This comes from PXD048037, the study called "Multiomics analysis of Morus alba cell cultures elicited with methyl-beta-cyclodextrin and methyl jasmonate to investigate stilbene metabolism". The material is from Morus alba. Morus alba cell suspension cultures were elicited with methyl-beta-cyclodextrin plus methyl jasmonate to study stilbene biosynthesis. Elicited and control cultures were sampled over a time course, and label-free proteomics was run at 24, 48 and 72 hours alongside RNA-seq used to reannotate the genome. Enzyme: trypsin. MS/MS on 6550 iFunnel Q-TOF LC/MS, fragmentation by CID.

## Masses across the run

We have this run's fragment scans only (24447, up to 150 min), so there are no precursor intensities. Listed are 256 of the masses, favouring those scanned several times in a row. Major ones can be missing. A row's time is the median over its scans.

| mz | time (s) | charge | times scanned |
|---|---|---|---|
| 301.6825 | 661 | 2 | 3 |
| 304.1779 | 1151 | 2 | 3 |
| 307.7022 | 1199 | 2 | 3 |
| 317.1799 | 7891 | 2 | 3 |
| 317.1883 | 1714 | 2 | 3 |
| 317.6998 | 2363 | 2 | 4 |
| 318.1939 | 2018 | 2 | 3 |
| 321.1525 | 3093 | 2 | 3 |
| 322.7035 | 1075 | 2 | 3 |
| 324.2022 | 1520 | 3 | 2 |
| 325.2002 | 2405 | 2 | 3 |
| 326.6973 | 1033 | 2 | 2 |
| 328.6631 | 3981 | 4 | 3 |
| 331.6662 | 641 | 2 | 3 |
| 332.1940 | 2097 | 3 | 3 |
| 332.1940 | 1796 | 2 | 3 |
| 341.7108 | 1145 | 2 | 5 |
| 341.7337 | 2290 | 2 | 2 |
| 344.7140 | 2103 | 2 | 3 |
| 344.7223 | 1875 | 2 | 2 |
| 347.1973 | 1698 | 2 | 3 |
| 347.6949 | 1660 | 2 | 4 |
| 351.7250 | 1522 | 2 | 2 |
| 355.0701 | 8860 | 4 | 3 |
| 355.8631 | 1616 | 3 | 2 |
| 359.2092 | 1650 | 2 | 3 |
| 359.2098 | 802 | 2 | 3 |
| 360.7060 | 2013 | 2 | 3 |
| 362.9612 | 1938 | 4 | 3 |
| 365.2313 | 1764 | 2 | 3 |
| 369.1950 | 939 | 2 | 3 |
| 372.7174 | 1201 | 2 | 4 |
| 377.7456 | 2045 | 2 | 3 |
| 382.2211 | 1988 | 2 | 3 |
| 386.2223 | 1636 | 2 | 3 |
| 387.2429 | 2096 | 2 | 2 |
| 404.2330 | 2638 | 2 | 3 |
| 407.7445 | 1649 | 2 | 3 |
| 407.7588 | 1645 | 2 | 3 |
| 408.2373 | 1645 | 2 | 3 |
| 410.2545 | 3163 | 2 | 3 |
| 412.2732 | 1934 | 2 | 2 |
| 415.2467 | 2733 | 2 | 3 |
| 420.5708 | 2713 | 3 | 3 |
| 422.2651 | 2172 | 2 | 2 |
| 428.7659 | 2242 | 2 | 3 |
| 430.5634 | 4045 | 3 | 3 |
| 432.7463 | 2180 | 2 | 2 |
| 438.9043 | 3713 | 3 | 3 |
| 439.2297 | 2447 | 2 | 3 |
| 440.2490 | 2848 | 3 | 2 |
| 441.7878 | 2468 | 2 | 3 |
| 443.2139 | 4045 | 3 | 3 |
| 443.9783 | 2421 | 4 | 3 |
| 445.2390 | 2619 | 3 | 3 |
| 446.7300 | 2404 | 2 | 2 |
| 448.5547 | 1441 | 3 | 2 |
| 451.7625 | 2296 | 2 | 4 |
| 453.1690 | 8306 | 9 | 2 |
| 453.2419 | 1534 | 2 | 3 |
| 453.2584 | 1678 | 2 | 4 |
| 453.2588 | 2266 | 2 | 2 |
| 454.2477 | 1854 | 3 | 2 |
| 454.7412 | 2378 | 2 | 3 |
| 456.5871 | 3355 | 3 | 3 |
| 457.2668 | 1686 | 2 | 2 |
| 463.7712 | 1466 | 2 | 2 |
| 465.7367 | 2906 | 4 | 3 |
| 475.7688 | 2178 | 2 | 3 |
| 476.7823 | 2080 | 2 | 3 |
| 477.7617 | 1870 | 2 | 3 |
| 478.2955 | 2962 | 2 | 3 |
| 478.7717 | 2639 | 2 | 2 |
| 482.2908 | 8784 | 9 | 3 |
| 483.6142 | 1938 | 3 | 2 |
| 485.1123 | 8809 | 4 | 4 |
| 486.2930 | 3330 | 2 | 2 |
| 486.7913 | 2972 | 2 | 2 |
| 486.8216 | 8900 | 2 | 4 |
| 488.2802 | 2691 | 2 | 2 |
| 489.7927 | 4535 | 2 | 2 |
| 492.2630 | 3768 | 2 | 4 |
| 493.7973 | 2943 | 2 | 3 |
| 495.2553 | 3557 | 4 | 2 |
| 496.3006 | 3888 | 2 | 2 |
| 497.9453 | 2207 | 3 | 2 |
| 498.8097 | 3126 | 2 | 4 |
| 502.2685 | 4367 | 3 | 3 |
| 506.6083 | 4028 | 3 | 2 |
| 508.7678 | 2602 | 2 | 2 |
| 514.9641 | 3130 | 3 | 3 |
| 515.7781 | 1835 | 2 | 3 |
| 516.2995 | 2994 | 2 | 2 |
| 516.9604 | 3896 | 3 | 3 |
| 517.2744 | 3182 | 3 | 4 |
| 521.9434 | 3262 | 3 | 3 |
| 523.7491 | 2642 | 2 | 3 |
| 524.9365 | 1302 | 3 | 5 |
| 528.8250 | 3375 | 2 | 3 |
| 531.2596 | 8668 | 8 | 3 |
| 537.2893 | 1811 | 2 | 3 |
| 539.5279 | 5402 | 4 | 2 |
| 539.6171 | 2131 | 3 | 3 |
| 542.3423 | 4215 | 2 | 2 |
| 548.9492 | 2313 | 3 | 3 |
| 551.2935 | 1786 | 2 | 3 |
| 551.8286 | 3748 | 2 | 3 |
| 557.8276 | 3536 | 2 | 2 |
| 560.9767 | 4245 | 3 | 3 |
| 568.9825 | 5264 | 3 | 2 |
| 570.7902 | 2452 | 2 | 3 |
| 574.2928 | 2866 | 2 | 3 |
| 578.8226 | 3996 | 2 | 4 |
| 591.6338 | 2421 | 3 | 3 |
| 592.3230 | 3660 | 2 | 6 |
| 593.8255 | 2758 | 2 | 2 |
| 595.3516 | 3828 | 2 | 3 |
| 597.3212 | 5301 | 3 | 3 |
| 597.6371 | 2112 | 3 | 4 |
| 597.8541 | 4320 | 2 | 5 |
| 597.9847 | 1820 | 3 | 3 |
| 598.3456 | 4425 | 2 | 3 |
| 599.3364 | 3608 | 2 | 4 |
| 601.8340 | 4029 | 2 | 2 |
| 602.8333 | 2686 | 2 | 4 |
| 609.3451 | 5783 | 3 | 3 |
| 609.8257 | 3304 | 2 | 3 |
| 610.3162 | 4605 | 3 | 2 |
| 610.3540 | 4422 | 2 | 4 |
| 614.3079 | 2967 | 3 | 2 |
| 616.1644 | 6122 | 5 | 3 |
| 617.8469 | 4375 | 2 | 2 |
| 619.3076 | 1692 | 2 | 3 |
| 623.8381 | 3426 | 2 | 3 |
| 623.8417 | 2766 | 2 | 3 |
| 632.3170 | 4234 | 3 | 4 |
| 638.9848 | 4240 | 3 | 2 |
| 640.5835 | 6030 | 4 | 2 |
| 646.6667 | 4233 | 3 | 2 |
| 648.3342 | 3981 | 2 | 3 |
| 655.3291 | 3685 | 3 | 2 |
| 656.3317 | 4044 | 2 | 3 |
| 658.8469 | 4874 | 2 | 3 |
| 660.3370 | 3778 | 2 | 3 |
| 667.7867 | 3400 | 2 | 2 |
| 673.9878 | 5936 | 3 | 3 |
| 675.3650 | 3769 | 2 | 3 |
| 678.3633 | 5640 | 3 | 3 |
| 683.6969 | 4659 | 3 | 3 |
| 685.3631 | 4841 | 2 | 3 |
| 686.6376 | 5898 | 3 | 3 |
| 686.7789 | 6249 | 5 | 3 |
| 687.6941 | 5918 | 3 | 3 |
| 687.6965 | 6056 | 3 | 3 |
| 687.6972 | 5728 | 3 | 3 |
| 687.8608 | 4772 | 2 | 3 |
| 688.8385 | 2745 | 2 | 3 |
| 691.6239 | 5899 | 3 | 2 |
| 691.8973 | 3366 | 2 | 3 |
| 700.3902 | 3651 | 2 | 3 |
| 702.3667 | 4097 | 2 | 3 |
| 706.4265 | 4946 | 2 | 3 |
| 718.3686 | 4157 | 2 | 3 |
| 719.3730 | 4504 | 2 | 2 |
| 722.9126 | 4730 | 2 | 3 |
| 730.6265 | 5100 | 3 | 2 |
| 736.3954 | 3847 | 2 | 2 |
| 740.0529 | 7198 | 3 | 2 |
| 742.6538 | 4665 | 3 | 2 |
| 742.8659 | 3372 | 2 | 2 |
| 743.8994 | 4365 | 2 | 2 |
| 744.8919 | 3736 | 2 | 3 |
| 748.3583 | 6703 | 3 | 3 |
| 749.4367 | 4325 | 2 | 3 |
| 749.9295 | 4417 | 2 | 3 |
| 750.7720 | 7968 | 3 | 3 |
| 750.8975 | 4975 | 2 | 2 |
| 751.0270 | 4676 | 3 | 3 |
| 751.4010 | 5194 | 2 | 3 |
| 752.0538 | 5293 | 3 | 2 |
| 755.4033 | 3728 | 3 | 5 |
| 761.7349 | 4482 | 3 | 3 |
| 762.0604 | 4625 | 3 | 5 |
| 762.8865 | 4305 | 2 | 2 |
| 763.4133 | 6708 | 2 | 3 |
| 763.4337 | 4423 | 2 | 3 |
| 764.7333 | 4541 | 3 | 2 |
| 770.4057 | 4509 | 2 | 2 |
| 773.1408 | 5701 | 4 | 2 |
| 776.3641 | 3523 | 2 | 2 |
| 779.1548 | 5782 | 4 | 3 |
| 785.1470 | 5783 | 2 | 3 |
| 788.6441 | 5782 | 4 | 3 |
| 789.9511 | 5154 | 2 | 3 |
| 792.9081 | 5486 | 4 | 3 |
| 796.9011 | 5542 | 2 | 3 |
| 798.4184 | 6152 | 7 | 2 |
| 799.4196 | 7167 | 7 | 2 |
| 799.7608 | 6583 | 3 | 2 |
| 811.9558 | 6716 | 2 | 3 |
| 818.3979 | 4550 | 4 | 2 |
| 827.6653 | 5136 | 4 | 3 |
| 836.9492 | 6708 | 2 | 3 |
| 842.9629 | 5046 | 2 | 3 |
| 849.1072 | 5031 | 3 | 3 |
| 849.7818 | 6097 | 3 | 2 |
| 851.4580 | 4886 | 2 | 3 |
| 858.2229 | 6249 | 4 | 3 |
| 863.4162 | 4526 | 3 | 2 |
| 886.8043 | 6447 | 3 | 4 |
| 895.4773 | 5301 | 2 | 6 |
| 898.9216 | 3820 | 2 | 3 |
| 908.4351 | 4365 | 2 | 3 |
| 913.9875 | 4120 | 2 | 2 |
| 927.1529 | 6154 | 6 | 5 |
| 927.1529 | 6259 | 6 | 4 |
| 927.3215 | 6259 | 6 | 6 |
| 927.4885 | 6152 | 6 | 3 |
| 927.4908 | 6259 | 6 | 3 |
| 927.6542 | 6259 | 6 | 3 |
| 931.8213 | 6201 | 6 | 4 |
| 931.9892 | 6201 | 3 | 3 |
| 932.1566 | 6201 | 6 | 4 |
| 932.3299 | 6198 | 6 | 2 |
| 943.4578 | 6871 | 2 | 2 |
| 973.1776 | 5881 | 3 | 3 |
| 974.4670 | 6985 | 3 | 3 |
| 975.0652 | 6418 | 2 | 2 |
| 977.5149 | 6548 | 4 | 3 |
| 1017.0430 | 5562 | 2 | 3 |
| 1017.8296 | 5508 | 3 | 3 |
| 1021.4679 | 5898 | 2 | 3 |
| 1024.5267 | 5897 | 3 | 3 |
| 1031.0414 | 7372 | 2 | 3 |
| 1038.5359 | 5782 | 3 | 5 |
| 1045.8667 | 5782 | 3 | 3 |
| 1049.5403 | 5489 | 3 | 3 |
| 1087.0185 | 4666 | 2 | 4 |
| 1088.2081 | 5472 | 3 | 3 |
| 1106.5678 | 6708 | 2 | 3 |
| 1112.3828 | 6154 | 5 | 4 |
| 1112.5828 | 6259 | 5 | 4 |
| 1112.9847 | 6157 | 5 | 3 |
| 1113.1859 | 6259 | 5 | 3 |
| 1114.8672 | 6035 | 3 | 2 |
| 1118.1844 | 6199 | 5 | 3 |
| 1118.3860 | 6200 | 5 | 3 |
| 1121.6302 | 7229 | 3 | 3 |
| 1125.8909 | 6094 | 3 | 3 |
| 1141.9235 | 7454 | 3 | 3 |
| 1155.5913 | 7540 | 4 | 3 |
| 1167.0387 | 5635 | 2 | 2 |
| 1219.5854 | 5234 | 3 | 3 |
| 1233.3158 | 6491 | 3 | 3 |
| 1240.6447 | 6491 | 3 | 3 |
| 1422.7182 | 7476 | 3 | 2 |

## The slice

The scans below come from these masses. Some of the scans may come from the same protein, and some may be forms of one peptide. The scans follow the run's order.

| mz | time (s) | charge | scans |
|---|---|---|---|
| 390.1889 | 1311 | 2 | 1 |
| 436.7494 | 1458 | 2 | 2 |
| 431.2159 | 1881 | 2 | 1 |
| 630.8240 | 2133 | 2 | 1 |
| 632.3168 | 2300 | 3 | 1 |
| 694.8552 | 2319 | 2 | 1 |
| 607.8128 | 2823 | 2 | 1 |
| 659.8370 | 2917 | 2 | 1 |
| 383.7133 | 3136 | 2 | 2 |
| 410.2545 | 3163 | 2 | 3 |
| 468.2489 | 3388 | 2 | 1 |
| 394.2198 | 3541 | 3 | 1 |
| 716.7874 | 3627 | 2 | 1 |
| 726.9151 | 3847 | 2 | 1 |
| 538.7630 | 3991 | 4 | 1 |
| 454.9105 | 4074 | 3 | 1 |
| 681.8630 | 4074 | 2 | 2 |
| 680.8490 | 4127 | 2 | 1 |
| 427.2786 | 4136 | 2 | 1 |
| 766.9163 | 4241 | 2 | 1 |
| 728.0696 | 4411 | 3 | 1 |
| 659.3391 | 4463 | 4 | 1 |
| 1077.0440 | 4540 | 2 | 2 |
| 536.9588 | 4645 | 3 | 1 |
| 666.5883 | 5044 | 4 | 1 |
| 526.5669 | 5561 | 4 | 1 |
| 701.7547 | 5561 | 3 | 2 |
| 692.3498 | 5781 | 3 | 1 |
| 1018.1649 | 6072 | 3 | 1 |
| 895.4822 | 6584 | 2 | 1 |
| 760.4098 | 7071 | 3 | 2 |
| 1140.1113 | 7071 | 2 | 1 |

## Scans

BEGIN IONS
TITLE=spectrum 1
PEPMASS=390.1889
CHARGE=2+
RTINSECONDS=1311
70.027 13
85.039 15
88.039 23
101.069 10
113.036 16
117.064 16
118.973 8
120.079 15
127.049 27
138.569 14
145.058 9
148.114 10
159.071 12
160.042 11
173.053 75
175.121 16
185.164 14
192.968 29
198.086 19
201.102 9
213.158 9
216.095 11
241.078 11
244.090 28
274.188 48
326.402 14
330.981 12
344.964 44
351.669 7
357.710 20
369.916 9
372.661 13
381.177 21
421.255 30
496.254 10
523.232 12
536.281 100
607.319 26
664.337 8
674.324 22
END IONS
Peptide call: DGADFVR
Confidence in the match: near certain
Protein: UDP-arabinopyranose mutase (L484_007366, W9QXM6, Morus notabilis)
Identified fragments: a1 88.039 | imm(F) 120.079 | b2 173.053 | y1 175.121 | a3 216.095 | b3 244.090 | y2 274.188 | parent-18(2+) 381.177 | y3 421.255 | y4 536.281 | y5 607.319 | y6 664.337

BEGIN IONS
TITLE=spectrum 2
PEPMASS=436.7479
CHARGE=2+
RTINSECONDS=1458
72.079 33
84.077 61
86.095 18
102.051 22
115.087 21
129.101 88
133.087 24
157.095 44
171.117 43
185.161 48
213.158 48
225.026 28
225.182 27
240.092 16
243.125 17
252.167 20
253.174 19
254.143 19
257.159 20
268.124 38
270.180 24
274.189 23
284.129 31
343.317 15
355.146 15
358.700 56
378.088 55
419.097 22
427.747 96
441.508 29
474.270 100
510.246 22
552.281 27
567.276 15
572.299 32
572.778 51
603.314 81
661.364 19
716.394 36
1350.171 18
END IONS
Peptide call: (fo)-KLEEAVR
Confidence in the match: very likely
Protein: Elongation factor 1-beta 1 (L484_022530, W9R533, Morus notabilis)
Identified fragments: imm(V) 72.079 | imm(L/I) 86.095 | a1 129.101 | b1 157.095 | b2-18 252.167 | y2-17 257.159 | b2 270.180 | y2 274.189 | y6(2+) 358.700 | parent-18(2+) 427.747 | y4 474.270 | b4-18 510.246 | y5 603.314 | y6 716.394

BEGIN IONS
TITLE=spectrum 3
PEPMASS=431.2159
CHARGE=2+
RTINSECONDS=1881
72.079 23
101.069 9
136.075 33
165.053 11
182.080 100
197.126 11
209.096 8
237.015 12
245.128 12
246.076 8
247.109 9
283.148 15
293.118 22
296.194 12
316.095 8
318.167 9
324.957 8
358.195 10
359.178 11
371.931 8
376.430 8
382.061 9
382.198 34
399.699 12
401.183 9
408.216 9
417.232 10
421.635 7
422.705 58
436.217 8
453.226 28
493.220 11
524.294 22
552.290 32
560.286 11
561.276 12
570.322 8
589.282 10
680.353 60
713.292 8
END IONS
Peptide call: LMHAVQY
Confidence in the match: very likely
Protein: Putative quinone-oxidoreductase-like protein (L484_015814, W9RLQ1, Morus notabilis)
Identified fragments: imm(V) 72.079 | imm(Q) 101.069 | imm(Y) 136.075 | y1 182.080 | b2 245.128 | y2-17 293.118 | b3 382.198 | parent-17(2+) 422.705 | b4 453.226 | b5 552.290 | b6 680.353

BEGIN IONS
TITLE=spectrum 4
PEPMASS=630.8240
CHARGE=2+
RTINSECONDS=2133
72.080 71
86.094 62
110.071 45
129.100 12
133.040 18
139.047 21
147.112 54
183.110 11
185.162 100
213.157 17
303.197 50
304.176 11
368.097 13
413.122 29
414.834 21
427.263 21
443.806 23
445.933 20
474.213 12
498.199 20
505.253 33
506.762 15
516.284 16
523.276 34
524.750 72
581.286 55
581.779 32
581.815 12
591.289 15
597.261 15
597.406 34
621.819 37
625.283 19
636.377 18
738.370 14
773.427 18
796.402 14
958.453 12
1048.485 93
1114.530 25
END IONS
Peptide call: VIC(cam)DHLGYGVK
Confidence in the match: near certain
Protein: UDP-arabinopyranose mutase (L484_007366, W9QXM6, Morus notabilis)
Identified fragments: imm(V) 72.080 | imm(L/I) 86.094 | imm(H) 110.071 | y1 147.112 | a2 185.162 | b2 213.157 | y3 303.197 | C(cam)DH internal 413.122 | y9(2+) 524.750 | y10(2+) 581.286 | parent-18(2+) 621.819 | b5 625.283 | y6 636.377 | b6 738.370 | y7 773.427 | b8 958.453 | y9 1048.485 | b10 1114.530

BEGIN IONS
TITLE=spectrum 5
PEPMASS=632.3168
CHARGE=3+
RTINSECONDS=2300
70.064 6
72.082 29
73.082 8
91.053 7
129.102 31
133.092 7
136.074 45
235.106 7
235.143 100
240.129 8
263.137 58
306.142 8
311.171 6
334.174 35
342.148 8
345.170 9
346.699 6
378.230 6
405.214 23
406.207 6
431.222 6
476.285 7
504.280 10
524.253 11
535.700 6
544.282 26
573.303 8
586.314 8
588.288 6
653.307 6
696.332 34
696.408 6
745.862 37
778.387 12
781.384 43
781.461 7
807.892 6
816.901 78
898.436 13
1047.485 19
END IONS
Peptide call: VYAAVSEKPGDSFPNASR
Confidence in the match: near certain
Protein: Elongation factor 1-beta 1 (L484_022530, W9R533, Morus notabilis)
Identified fragments: imm(P) 70.064 | imm(V) 72.082 | imm(Y) 136.074 | YA internal 235.106 | a2 235.143 | b2 263.137 | YAA internal 306.142 | b3 334.174 | b4 405.214 | a5 476.285 | b5 504.280 | y10(2+) 524.253 | y5 544.282 | b6-18 573.303 | y11(2+) 588.288 | y13(2+) 696.332 | y14(2+) 745.862 | y7 778.387 | y15(2+) 781.384 | y16-18(2+) 807.892 | y16(2+) 816.901 | y17(2+) 898.436 | y10 1047.485

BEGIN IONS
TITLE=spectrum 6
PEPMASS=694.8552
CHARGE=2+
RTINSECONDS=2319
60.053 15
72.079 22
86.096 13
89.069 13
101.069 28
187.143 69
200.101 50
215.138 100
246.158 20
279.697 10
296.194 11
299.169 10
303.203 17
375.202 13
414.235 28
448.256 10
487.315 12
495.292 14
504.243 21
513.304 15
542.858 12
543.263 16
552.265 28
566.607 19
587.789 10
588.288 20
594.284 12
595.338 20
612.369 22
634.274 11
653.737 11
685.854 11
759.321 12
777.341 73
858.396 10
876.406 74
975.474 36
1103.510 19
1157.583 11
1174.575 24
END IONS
Peptide call: KADVVVVSDDGER
Confidence in the match: very likely
Protein: DDT domain-containing protein (L484_014914, W9QZ39, Morus notabilis)
Identified fragments: imm(V) 72.079 | b4 414.235 | b5-18 495.292 | b5 513.304 | b6 612.369 | parent-18(2+) 685.854 | y7-18 759.321 | y7 777.341 | y8-18 858.396 | y8 876.406 | y9 975.474

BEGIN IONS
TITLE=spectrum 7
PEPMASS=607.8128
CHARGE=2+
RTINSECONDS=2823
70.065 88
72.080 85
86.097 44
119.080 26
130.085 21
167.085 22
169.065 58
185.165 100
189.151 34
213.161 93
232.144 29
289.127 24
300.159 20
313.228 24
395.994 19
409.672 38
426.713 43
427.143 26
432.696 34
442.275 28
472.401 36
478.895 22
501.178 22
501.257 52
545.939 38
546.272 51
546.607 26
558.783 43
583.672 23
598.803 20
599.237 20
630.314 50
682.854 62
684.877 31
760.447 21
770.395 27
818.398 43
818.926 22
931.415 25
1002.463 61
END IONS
Peptide call: VLANMEDPIGR
Confidence in the match: very likely
Protein: Delta-1-pyrroline-5-carboxylate synthetase (P5CS, L7YHV5, Morus alba)
Identified fragments: imm(P) 70.065 | imm(V) 72.080 | imm(L/I) 86.097 | a2 185.165 | b2 213.161 | y2 232.144 | y4 442.275 | parent-18(2+) 598.803 | y8 931.415 | y9 1002.463

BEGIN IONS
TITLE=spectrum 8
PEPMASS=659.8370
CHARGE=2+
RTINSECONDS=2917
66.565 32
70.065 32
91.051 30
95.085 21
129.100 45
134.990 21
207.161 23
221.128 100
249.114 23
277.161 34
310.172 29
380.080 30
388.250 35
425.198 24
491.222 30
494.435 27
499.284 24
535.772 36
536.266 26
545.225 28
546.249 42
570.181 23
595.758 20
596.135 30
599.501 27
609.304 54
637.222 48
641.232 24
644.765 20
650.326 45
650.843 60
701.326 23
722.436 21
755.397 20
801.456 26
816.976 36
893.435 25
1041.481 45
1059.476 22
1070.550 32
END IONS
Peptide call: TFSDLHTEAGLK
Confidence in the match: near certain
Protein: Elongation factor 1-beta 1 (L484_022530, W9R533, Morus notabilis)
Identified fragments: y1-18 129.100 | a2 221.128 | y4 388.250 | y5-18 499.284 | y10(2+) 535.772 | b5-18 546.249 | y11(2+) 609.304 | b6 701.326 | y7 755.397 | b10 1059.476 | y10 1070.550

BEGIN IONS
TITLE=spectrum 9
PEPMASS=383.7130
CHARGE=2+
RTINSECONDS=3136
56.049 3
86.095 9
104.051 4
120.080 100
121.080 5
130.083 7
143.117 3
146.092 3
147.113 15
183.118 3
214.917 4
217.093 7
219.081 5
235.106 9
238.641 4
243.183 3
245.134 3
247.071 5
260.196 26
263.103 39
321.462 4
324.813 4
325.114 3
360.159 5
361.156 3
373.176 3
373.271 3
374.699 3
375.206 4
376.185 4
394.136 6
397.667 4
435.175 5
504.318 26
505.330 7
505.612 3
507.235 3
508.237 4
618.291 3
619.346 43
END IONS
Peptide call: none found

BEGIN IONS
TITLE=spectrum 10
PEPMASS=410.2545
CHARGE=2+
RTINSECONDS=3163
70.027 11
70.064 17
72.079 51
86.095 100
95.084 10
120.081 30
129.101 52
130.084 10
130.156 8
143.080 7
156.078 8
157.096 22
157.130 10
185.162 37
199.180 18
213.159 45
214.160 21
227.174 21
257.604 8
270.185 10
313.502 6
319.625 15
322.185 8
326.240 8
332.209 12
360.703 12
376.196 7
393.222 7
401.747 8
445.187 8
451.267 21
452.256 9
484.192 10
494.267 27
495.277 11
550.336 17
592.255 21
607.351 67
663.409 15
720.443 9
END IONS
Peptide call: VLLTAFR
Confidence in the match: very likely
Protein: 26S proteasome non-ATPase regulatory subunit RPN12A (L484_007834, W9RWK4, Morus notabilis)
Identified fragments: imm(V) 72.079 | imm(L/I) 86.095 | imm(F) 120.081 | a2 185.162 | LL-28 internal 199.180 | b2 213.159 | LL internal 227.174 | y2 322.185 | b3 326.240 | y3-17 376.196 | y3 393.222 | parent-17(2+) 401.747 | y4 494.267 | y5 607.351 | y6 720.443

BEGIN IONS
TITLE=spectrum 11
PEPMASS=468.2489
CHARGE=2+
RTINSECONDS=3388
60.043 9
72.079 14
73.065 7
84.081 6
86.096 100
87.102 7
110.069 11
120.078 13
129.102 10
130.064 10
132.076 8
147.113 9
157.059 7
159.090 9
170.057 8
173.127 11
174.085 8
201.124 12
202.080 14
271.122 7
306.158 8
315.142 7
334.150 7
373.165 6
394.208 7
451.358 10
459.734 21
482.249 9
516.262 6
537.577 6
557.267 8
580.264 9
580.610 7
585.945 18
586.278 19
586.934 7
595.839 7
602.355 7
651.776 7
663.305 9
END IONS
Peptide call: unknown

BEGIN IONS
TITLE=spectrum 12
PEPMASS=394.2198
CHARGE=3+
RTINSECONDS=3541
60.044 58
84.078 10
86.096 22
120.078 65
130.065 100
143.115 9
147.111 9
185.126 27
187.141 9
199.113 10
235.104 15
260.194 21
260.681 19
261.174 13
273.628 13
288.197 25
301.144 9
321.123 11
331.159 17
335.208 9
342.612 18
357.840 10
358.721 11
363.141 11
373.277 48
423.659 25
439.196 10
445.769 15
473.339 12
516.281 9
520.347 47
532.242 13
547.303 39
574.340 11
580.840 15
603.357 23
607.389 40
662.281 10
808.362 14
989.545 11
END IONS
Peptide call: SGKDWSFILK
Confidence in the match: near certain
Protein: Aspartate aminotransferase (L484_014455, W9QJN2, Morus notabilis)
Identified fragments: a1 60.044 | imm(L/I) 86.096 | imm(F) 120.078 | y1 147.111 | y3(2+) 187.141 | y2 260.194 | y4(2+) 260.681 | y3 373.277 | y4 520.347 | y9(2+) 547.303 | y5 607.389 | b7 808.362

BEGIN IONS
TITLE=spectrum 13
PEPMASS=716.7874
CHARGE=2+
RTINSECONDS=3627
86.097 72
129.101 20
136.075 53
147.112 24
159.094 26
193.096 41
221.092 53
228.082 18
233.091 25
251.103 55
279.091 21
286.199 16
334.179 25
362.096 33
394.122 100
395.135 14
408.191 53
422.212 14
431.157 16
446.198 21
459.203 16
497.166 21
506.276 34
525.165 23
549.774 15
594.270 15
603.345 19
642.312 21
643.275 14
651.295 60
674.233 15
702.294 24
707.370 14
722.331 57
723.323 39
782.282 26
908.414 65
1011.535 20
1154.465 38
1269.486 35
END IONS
Peptide call: YDDMWAGWC(cam)TK
Confidence in the match: near certain
Protein: UDP-arabinopyranose mutase (L484_007366, W9QXM6, Morus notabilis)
Identified fragments: y1-18 129.101 | imm(Y) 136.075 | y1 147.112 | imm(W) 159.094 | a2 251.103 | b3 394.122 | y3 408.191 | y7-17(2+) 446.198 | a4 497.166 | b4 525.165 | y4 594.270 | y5 651.295 | y6 722.331 | b6 782.282 | y7 908.414 | y9 1154.465 | y10 1269.486

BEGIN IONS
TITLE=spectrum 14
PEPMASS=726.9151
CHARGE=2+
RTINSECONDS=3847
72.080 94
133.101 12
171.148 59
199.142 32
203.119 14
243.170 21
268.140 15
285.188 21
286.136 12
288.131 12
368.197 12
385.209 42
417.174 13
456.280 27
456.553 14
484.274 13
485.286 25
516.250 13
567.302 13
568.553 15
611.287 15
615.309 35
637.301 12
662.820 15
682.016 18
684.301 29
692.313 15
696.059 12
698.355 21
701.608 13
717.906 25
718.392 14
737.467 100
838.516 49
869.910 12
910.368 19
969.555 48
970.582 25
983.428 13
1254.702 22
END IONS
Peptide call: VVGDLMTPAPVVVR
Confidence in the match: very likely
Protein: CBS domain-containing protein CBSX1 (L484_007219, W9QU25, Morus notabilis)
Identified fragments: imm(V) 72.080 | a2 171.148 | b2 199.142 | VGDL internal 385.209 | a5 456.280 | b5 484.274 | y9(2+) 485.286 | b6 615.309 | b7-18 698.355 | parent-18(2+) 717.906 | parent-17(2+) 718.392 | y7 737.467 | y8 838.516 | y9 969.555 | y12 1254.702

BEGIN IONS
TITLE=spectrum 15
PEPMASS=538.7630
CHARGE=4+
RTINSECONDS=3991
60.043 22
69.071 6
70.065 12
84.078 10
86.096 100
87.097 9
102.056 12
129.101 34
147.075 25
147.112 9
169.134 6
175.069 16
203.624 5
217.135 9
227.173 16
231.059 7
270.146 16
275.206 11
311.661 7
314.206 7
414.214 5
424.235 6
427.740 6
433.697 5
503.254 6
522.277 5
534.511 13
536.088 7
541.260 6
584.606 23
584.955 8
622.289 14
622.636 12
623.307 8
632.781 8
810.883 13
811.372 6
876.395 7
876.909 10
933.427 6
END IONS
Peptide call: SSILMDIKPWDDETDMKK
Confidence in the match: near certain
Protein: Elongation factor 1-beta 1 (L484_022530, W9R533, Morus notabilis)
Identified fragments: a1 60.043 | imm(P) 70.065 | imm(L/I) 86.096 | imm(E) 102.056 | y1-18 129.101 | a2 147.075 | y1 147.112 | b2 175.069 | y3(2+) 203.624 | IL internal 227.173 | DD internal 231.059 | b3-18 270.146 | y2 275.206 | y5(2+) 311.661 | SIL internal 314.206 | y7(2+) 433.697 | y4-18 503.254 | parent-17(4+) 534.511 | y14(3+) 584.606 | y15(3+) 622.289 | y10(2+) 632.781 | y13(2+) 810.883 | y14(2+) 876.395

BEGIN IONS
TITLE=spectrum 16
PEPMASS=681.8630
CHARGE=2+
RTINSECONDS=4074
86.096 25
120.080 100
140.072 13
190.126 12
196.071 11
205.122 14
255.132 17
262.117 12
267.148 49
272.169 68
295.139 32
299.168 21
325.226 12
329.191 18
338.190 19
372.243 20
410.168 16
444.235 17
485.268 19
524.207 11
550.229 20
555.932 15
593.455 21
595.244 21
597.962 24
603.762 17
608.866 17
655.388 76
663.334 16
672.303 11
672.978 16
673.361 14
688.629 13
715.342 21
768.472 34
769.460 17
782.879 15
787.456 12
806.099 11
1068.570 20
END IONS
Peptide call: FFDNAIGINVPR
Confidence in the match: near certain
Protein: UTP--glucose-1-phosphate uridylyltransferase (L484_007784, W9S3E1, Morus notabilis)
Identified fragments: imm(L/I) 86.096 | imm(F) 120.080 | a2 267.148 | y2 272.169 | b2 295.139 | NAI internal 299.168 | b3 410.168 | b4 524.207 | b5 595.244 | y6 655.388 | y7 768.472 | y10 1068.570

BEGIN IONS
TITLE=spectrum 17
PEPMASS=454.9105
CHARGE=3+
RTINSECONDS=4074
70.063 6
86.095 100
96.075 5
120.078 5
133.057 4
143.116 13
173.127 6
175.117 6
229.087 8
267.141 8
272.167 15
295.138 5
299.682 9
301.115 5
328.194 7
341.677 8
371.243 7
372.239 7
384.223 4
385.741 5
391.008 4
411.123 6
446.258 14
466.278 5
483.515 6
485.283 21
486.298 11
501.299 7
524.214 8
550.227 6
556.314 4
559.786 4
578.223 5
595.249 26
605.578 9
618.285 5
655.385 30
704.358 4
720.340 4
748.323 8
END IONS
The same neutral mass as scan 16, at another charge and at about the same time. Recurring here: scan 16's b2, b4, b5, y2 and y6.
Peptide call: FFDNAIGINVPR
Confidence in the match: near certain
Protein: UTP--glucose-1-phosphate uridylyltransferase (L484_007784, W9S3E1, Morus notabilis)
Identified fragments: imm(P) 70.063 | imm(L/I) 86.095 | imm(F) 120.078 | y1 175.117 | y2 272.167 | b2 295.138 | y5(2+) 299.682 | DNA internal 301.115 | y6(2+) 328.194 | y3 371.243 | GINV internal 384.223 | y4 485.283 | b4 524.214 | b5-17 578.223 | b5 595.249 | y6 655.385 | b7-17 748.323

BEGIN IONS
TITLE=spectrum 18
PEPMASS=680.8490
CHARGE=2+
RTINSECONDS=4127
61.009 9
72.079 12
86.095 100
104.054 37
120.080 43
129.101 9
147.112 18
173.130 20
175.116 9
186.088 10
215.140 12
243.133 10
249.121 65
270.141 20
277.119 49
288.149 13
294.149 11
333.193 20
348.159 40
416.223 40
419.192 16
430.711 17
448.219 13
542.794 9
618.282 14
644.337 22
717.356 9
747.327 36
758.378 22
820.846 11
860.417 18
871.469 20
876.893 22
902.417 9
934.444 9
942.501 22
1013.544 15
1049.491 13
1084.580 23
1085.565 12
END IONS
Peptide call: FEAAALNPVDWK
Confidence in the match: near certain
Protein: Putative quinone-oxidoreductase-like protein (L484_015814, W9RLQ1, Morus notabilis)
Identified fragments: imm(V) 72.079 | imm(L/I) 86.095 | imm(F) 120.080 | y1-18 129.101 | y1 147.112 | a2 249.121 | b2 277.119 | y2 333.193 | b3 348.159 | b4 419.192 | y3 448.219 | y10(2+) 542.794 | y5 644.337 | b7 717.356 | y6 758.378 | y7 871.469 | y8 942.501 | y9 1013.544 | y10 1084.580

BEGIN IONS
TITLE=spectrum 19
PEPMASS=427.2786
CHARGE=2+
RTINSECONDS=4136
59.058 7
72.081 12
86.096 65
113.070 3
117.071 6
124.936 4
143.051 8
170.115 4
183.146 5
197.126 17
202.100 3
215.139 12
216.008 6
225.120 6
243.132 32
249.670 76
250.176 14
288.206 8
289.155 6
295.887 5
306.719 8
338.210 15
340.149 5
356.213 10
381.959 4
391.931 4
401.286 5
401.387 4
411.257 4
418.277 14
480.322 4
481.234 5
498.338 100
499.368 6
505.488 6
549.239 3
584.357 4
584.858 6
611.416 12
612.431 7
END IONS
Peptide call: ELLPLLR
Confidence in the match: likely
Protein: ADP-ribosyl cyclase/cyclic ADP-ribose hydrolase (L484_011575, W9RIK1, Morus notabilis), if the peptide is right
Identified fragments: imm(L/I) 86.096 | a2 215.139 | b2-18 225.120 | b2 243.132 | y4(2+) 249.670 | y2 288.206 | b3-18 338.210 | b3 356.213 | y3 401.286 | parent-18(2+) 418.277 | y4-18 480.322 | y4 498.338 | y5 611.416

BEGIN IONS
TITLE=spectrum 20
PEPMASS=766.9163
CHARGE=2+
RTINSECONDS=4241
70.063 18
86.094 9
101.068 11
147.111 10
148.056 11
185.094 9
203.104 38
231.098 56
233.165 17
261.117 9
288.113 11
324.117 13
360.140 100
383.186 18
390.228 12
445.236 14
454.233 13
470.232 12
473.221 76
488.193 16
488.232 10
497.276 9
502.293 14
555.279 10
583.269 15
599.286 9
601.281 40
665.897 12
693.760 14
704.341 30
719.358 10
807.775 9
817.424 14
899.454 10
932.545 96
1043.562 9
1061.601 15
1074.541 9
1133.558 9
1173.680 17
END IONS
Peptide call: TEELQPYVLDVVK
Confidence in the match: very likely
Protein: Aspartate aminotransferase (L484_014455, W9QJN2, Morus notabilis)
Identified fragments: imm(P) 70.063 | imm(L/I) 86.094 | y1 147.111 | a2 203.104 | b2 231.098 | b3 360.140 | b4 473.221 | b5-18 583.269 | b5 601.281 | y8 932.545 | y9-17 1043.562 | y10 1173.680

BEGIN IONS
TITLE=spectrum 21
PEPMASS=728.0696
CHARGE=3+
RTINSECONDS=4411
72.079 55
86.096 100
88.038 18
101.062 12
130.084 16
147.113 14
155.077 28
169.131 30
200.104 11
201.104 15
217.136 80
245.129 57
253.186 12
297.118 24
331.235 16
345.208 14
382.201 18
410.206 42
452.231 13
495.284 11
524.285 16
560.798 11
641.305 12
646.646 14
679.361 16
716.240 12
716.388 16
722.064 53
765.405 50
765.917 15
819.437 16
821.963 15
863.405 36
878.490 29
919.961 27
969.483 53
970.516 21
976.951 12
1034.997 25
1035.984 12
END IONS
Peptide call: QANILITAASGGVGHYAVQLAK
Confidence in the match: very likely
Protein: Putative quinone-oxidoreductase-like protein (L484_015814, W9RLQ1, Morus notabilis)
Identified fragments: imm(V) 72.079 | imm(L/I) 86.096 | y1-17 130.084 | y1 147.113 | b2 200.104 | b3-17 297.118 | y3 331.235 | b4-17 410.206 | y14(2+) 679.361 | parent-18(3+) 722.064 | y16(2+) 765.405 | y17(2+) 821.963 | y18(2+) 878.490

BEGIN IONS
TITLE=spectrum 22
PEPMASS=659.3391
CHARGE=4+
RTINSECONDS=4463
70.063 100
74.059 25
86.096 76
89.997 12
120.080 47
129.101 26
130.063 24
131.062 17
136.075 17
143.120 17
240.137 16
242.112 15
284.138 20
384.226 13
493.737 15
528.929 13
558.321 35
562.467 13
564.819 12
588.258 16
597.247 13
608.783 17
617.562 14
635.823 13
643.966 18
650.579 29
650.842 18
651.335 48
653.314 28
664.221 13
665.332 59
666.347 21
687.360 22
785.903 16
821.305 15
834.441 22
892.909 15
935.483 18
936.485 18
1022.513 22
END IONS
Peptide call: KYDAVIHC(cam)ATGIPWSTFEPNLSK
Confidence in the match: very likely
Protein: a variant or close relative of Putative quinone-oxidoreductase-like protein (L484_015814, W9RLQ1, Morus notabilis)
Identified fragments: imm(P) 70.063 | y1(2+) 74.059 | imm(L/I) 86.096 | imm(F) 120.080 | y1-18 129.101 | imm(Y) 136.075 | PW internal 284.138 | y5 558.321 | b11(2+) 608.783 | y11(2+) 653.314 | b12(2+) 665.332 | y6 687.360 | y7 834.441 | y8 935.483 | y8 isotope 936.485 | y9 1022.513

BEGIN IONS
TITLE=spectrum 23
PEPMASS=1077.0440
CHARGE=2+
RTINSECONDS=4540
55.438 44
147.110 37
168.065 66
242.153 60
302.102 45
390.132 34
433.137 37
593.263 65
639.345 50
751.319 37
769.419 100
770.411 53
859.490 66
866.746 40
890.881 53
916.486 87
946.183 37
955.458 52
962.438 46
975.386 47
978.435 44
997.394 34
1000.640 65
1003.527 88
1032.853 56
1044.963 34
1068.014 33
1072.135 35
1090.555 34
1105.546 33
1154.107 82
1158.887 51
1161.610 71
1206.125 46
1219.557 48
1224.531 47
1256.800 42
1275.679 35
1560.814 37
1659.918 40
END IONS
Peptide call: WYGSVSAQLASSFPGNAVGVR
Confidence in the match: very likely
Protein: Elongation factor 1-beta 1 (L484_022530, W9R533, Morus notabilis)
Identified fragments: b5 593.263 | y8 769.419 | y9 916.486 | y10 1003.527 | parent-18(2+) 1068.014 | y11 1090.555 | y12 1161.610 | b12-18 1219.557 | y16 1560.814

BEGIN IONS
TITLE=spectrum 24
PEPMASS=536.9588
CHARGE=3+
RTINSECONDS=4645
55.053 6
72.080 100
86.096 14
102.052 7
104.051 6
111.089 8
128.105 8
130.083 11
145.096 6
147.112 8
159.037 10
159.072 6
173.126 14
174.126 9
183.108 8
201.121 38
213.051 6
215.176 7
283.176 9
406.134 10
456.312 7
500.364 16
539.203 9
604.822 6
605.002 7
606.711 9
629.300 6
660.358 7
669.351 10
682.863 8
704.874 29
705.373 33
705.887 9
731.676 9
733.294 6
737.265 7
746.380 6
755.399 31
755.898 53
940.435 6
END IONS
Peptide call: VTAELLFGADNPVIK, carrying a sodium ion in place of a proton (+21.982 Da) at an undetermined site
Confidence in the match: long shot
Protein: Aspartate aminotransferase (L484_014455, W9QJN2, Morus notabilis), if the peptide is right
Identified fragments: imm(V) 72.080 | imm(L/I) 86.096 | y1 147.112 | a2 173.126 | b2-18 183.108 | b2 201.121 | y4 456.312 | y11(2+) 604.822 | y12-18(2+) 660.358 | y12(2+) 669.351 | y13(2+) 704.874 | y13(2+) isotope 705.373 | y14-18(2+) 746.380 | y14(2+) 755.399 | y14(2+) isotope 755.898

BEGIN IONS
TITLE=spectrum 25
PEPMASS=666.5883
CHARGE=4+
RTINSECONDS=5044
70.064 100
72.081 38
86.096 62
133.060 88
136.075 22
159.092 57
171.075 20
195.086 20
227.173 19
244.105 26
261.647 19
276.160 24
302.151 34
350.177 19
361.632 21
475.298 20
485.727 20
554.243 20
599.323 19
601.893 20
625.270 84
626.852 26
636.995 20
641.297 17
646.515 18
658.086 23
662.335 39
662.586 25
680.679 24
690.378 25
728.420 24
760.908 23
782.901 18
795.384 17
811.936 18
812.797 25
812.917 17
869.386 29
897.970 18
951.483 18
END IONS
Peptide call: GHDMLAPFTAGWQSTDLHPLVIEK
Confidence in the match: very likely
Protein: Putative aminotransferase y4uB (L484_009329, W9RF04, Morus notabilis)
Identified fragments: imm(P) 70.064 | imm(V) 72.081 | imm(L/I) 86.096 | imm(W) 159.092 | b2 195.086 | GW internal 244.105 | y2 276.160 | b9(2+) 485.727 | b5 554.243 | b6 625.270 | parent-17(4+) 662.335 | parent-17(4+) isotope 662.586 | y12(2+) 690.378 | y14(2+) 811.936 | b8 869.386 | y16(2+) 897.970

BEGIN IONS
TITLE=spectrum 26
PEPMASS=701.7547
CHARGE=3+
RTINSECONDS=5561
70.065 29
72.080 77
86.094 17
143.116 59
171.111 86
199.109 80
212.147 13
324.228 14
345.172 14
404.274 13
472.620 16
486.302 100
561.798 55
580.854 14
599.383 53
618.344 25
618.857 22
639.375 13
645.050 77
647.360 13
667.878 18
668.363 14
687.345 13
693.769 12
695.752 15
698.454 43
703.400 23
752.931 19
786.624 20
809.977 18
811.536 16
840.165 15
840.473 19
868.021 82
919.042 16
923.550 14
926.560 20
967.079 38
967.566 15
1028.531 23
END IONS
Peptide call: VAPTPLLKDELDIVIPTIR
Confidence in the match: very likely
Protein: UDP-arabinopyranose mutase (L484_007366, W9QXM6, Morus notabilis)
Identified fragments: imm(P) 70.065 | imm(V) 72.080 | imm(L/I) 86.094 | a2 143.116 | b2 171.111 | PLL internal 324.228 | y4 486.302 | y5 599.383 | y17(3+) 645.050 | parent-18(3+) 695.752 | y6 698.454 | b13(2+) 703.400 | b14(2+) 752.931 | y7 811.536 | y15(2+) 868.021 | y8 926.560 | y17(2+) 967.079

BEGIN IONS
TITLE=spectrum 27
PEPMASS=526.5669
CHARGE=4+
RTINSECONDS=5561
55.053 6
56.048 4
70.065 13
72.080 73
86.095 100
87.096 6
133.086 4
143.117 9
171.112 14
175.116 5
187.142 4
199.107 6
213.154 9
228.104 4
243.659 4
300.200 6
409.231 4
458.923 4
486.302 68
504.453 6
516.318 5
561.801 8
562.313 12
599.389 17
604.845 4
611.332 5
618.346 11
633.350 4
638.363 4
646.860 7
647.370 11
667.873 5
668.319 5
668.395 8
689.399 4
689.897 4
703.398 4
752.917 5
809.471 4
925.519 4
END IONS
The same neutral mass as scan 26, at another charge and at about the same time. Recurring here: scan 26's b2, b13(2+), y4 and y5.
Peptide call: VAPTPLLKDELDIVIPTIR
Confidence in the match: very likely
Protein: UDP-arabinopyranose mutase (L484_007366, W9QXM6, Morus notabilis)
Identified fragments: imm(P) 70.065 | imm(V) 72.080 | imm(L/I) 86.095 | a2 143.117 | b2 171.112 | y1 175.116 | PT internal 199.107 | y4(2+) 243.659 | y5(2+) 300.200 | y4 486.302 | y5 599.389 | y11-18(2+) 633.350 | b12(2+) 646.860 | b13(2+) 703.398 | b15(2+) 809.471

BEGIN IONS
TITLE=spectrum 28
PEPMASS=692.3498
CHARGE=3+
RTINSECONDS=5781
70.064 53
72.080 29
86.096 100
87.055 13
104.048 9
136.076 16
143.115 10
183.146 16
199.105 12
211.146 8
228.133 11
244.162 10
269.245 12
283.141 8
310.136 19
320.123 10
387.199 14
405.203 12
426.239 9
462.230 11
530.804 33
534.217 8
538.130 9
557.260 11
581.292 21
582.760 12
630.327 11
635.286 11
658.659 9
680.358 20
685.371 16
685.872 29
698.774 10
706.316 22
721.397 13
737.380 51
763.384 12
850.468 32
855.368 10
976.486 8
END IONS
Peptide call: FDGIAMAPPDPILGVSEAFK
Confidence in the match: very likely
Protein: Aspartate aminotransferase (L484_014455, W9QJN2, Morus notabilis)
Identified fragments: imm(P) 70.064 | imm(V) 72.080 | imm(L/I) 86.096 | PPD internal 310.136 | b3 320.123 | y10(2+) 530.804 | y5 581.292 | b6 635.286 | y6 680.358 | y13(2+) 685.371 | b7 706.316 | y7 737.380 | y8 850.468

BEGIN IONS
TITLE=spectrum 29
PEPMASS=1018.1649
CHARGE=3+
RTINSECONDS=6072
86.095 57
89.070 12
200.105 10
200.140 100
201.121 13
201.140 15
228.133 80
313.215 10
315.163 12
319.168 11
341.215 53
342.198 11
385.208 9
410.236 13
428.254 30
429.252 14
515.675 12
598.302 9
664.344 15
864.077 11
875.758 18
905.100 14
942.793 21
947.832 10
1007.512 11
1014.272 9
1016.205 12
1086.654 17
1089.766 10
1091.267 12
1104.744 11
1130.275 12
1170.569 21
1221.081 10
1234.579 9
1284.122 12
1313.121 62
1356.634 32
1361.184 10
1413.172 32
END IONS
Peptide call: NILSPSTPFFFNTLYDPYRDGADFVR
Confidence in the match: very likely
Protein: UDP-arabinopyranose mutase (L484_007366, W9QXM6, Morus notabilis)
Identified fragments: imm(L/I) 86.095 | a2 200.140 | LS internal 201.121 | b2 228.133 | b3 341.215 | LSPS internal 385.208 | b4-18 410.236 | b4 428.254 | y10(2+) 598.302 | y6 664.344 | y19(2+) 1170.569 | y20(2+) 1221.081 | y22(2+) 1313.121 | y23(2+) 1356.634 | y24(2+) 1413.172

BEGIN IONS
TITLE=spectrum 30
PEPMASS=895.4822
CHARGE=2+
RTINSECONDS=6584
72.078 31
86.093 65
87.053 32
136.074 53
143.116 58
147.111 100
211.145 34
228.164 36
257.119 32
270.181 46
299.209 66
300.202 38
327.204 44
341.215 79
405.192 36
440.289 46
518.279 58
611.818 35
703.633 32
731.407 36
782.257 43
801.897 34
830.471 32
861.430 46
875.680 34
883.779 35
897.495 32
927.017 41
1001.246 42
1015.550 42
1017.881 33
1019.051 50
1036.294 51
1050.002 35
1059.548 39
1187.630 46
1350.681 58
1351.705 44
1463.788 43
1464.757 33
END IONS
Peptide call: AVGVLYQVVDDILEEK
Confidence in the match: near certain
Protein: Heterodimeric geranylgeranyl pyrophosphate synthase small subunit (L484_001146, W9RIP4, Morus notabilis)
Identified fragments: imm(V) 72.078 | imm(Y) 136.074 | a2 143.116 | y1 147.111 | GVL internal 270.181 | a4 299.209 | b4 327.204 | y3 405.192 | b5 440.289 | y4 518.279 | b7 731.407 | b8 830.471 | y7 861.430 | y9 1059.548 | y10 1187.630 | y11 1350.681 | y12 1463.788

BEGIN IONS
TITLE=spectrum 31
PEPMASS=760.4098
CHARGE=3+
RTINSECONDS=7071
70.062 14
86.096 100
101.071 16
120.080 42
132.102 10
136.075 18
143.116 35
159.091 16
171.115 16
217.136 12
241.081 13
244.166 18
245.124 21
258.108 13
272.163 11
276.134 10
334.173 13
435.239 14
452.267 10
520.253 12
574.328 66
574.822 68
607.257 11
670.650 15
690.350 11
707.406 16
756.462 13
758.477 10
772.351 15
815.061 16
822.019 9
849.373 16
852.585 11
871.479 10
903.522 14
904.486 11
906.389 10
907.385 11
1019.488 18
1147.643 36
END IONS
Peptide call: GIYWQEELIPFFQAVTLPK
Confidence in the match: near certain
Protein: UDP-arabinopyranose mutase (L484_007366, W9QXM6, Morus notabilis)
Identified fragments: imm(P) 70.062 | imm(L/I) 86.096 | imm(Q) 101.071 | imm(F) 120.080 | imm(Y) 136.075 | a2 143.116 | imm(W) 159.091 | b2 171.115 | y2 244.166 | QE internal 258.108 | FQ internal 276.134 | b3 334.173 | y8(2+) 452.267 | b4 520.253 | y10(2+) 574.328 | y7 756.462 | y15-18(2+) 871.479 | y8 903.522 | b7 906.389 | b7 isotope 907.385 | b8 1019.488 | y10 1147.643

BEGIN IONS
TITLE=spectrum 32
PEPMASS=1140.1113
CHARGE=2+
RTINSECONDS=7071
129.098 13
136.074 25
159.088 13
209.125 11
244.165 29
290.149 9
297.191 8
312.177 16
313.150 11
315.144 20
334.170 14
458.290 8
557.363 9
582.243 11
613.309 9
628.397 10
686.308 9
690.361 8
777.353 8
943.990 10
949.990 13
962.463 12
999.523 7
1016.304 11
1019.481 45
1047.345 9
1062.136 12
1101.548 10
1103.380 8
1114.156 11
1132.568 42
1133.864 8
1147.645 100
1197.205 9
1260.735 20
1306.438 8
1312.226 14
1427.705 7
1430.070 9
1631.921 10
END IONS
Same neutral mass as scan 31, in a different charge state and at about the same time. Recurring here: scan 31's b3, b8, y2 and y10.
Peptide call: GIYWQEELIPFFQAVTLPK
Confidence in the match: near certain
Protein: UDP-arabinopyranose mutase (L484_007366, W9QXM6, Morus notabilis)
Identified fragments: imm(Y) 136.074 | y2 244.165 | WQ internal 315.144 | b3 334.170 | y4 458.290 | y5 557.363 | y6 628.397 | PFFQAV internal 690.361 | b6 777.353 | b8 1019.481 | b9 1132.568 | y10 1147.645 | y11 1260.735 | y14 1631.921

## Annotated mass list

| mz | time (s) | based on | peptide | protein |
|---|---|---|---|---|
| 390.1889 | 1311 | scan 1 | DGADFVR | UDP-arabinopyranose mutase (W9QXM6) |
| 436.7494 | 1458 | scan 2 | (fo)-KLEEAVR | Elongation factor 1-beta 1 (W9R533) |
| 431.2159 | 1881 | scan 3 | LMHAVQY | Putative quinone-oxidoreductase-like protein (W9RLQ1) |
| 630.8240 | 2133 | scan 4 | VIC(cam)DHLGYGVK | UDP-arabinopyranose mutase (W9QXM6) |
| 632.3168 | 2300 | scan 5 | VYAAVSEKPGDSFPNASR | Elongation factor 1-beta 1 (W9R533) |
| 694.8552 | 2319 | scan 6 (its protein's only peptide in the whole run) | KADVVVVSDDGER | DDT domain-containing protein (W9QZ39) (rests on one peptide) |
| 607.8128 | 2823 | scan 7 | VLANMEDPIGR | P5CS |
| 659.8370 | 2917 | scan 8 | TFSDLHTEAGLK | Elongation factor 1-beta 1 (W9R533) |
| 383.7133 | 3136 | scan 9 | no label | - |
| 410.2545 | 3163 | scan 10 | VLLTAFR | 26S proteasome non-ATPase regulatory subunit RPN12A (W9RWK4) |
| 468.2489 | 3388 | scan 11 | no label | - |
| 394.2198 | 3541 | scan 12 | SGKDWSFILK | Aspartate aminotransferase (W9QJN2) |
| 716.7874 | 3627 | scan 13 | YDDMWAGWC(cam)TK | UDP-arabinopyranose mutase (W9QXM6) |
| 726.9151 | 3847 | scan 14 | VVGDLMTPAPVVVR | CBS domain-containing protein CBSX1 (W9QU25) |
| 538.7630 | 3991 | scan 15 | SSILMDIKPWDDETDMKK | Elongation factor 1-beta 1 (W9R533) |
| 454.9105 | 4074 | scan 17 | FFDNAIGINVPR | UTP--glucose-1-phosphate uridylyltransferase (W9S3E1) |
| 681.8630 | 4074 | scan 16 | FFDNAIGINVPR | UTP--glucose-1-phosphate uridylyltransferase (W9S3E1) |
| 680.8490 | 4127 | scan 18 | FEAAALNPVDWK | Putative quinone-oxidoreductase-like protein (W9RLQ1) |
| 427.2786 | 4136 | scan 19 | ELLPLLR (uncertain) | ADP-ribosyl cyclase/cyclic ADP-ribose hydrolase (W9RIK1), if the peptide is right |
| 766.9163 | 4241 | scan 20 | TEELQPYVLDVVK | Aspartate aminotransferase (W9QJN2) |
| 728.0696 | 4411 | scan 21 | QANILITAASGGVGHYAVQLAK | Putative quinone-oxidoreductase-like protein (W9RLQ1) |
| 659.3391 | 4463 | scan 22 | KYDAVIHC(cam)ATGIPWSTFEPNLSK | a variant or close relative of Putative quinone-oxidoreductase-like protein (W9RLQ1) |
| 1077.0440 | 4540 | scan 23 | WYGSVSAQLASSFPGNAVGVR | Elongation factor 1-beta 1 (W9R533) |
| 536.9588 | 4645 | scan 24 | VTAELLFGADNPVIK, carrying a sodium ion in place of a proton (+21.982 Da) at an undetermined site (only a guess) | Aspartate aminotransferase (W9QJN2), if the peptide is right |
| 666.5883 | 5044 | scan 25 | GHDMLAPFTAGWQSTDLHPLVIEK | Putative aminotransferase y4uB (W9RF04) |
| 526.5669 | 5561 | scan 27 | VAPTPLLKDELDIVIPTIR | UDP-arabinopyranose mutase (W9QXM6) |
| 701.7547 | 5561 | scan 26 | VAPTPLLKDELDIVIPTIR | UDP-arabinopyranose mutase (W9QXM6) |
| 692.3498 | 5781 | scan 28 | FDGIAMAPPDPILGVSEAFK | Aspartate aminotransferase (W9QJN2) |
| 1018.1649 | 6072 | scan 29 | NILSPSTPFFFNTLYDPYRDGADFVR | UDP-arabinopyranose mutase (W9QXM6) |
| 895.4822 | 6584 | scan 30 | AVGVLYQVVDDILEEK | Heterodimeric geranylgeranyl pyrophosphate synthase small subunit (W9RIP4) |
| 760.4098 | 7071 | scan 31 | GIYWQEELIPFFQAVTLPK | UDP-arabinopyranose mutase (W9QXM6) |
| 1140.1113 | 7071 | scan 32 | GIYWQEELIPFFQAVTLPK | UDP-arabinopyranose mutase (W9QXM6) |

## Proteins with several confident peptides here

- Scans 1, 4, 13, 26, 27, 29, 31 and 32: 6 peptides of UDP-arabinopyranose mutase (L484_007366, W9QXM6, Morus notabilis). These scans cover residues 6-24, 127-152, 238-259 and 283-301 of its 365 residues.
- Scans 2, 5, 8, 15 and 23: 5 peptides of Elongation factor 1-beta 1 (L484_022530, W9R533, Morus notabilis). These scans cover residues 4-15, 39-77 and 134-157 of its 222 residues.
- Scans 3, 18, 21 and 22: 4 peptides of Putative quinone-oxidoreductase-like protein (L484_015814, W9RLQ1, Morus notabilis) or of its close relatives.
- Scans 12, 20 and 28: 3 peptides of Aspartate aminotransferase (L484_014455, W9QJN2, Morus notabilis). These scans cover residues 66-85, 102-114 and 416-425 of its 482 residues. Scan 24 may belong here too.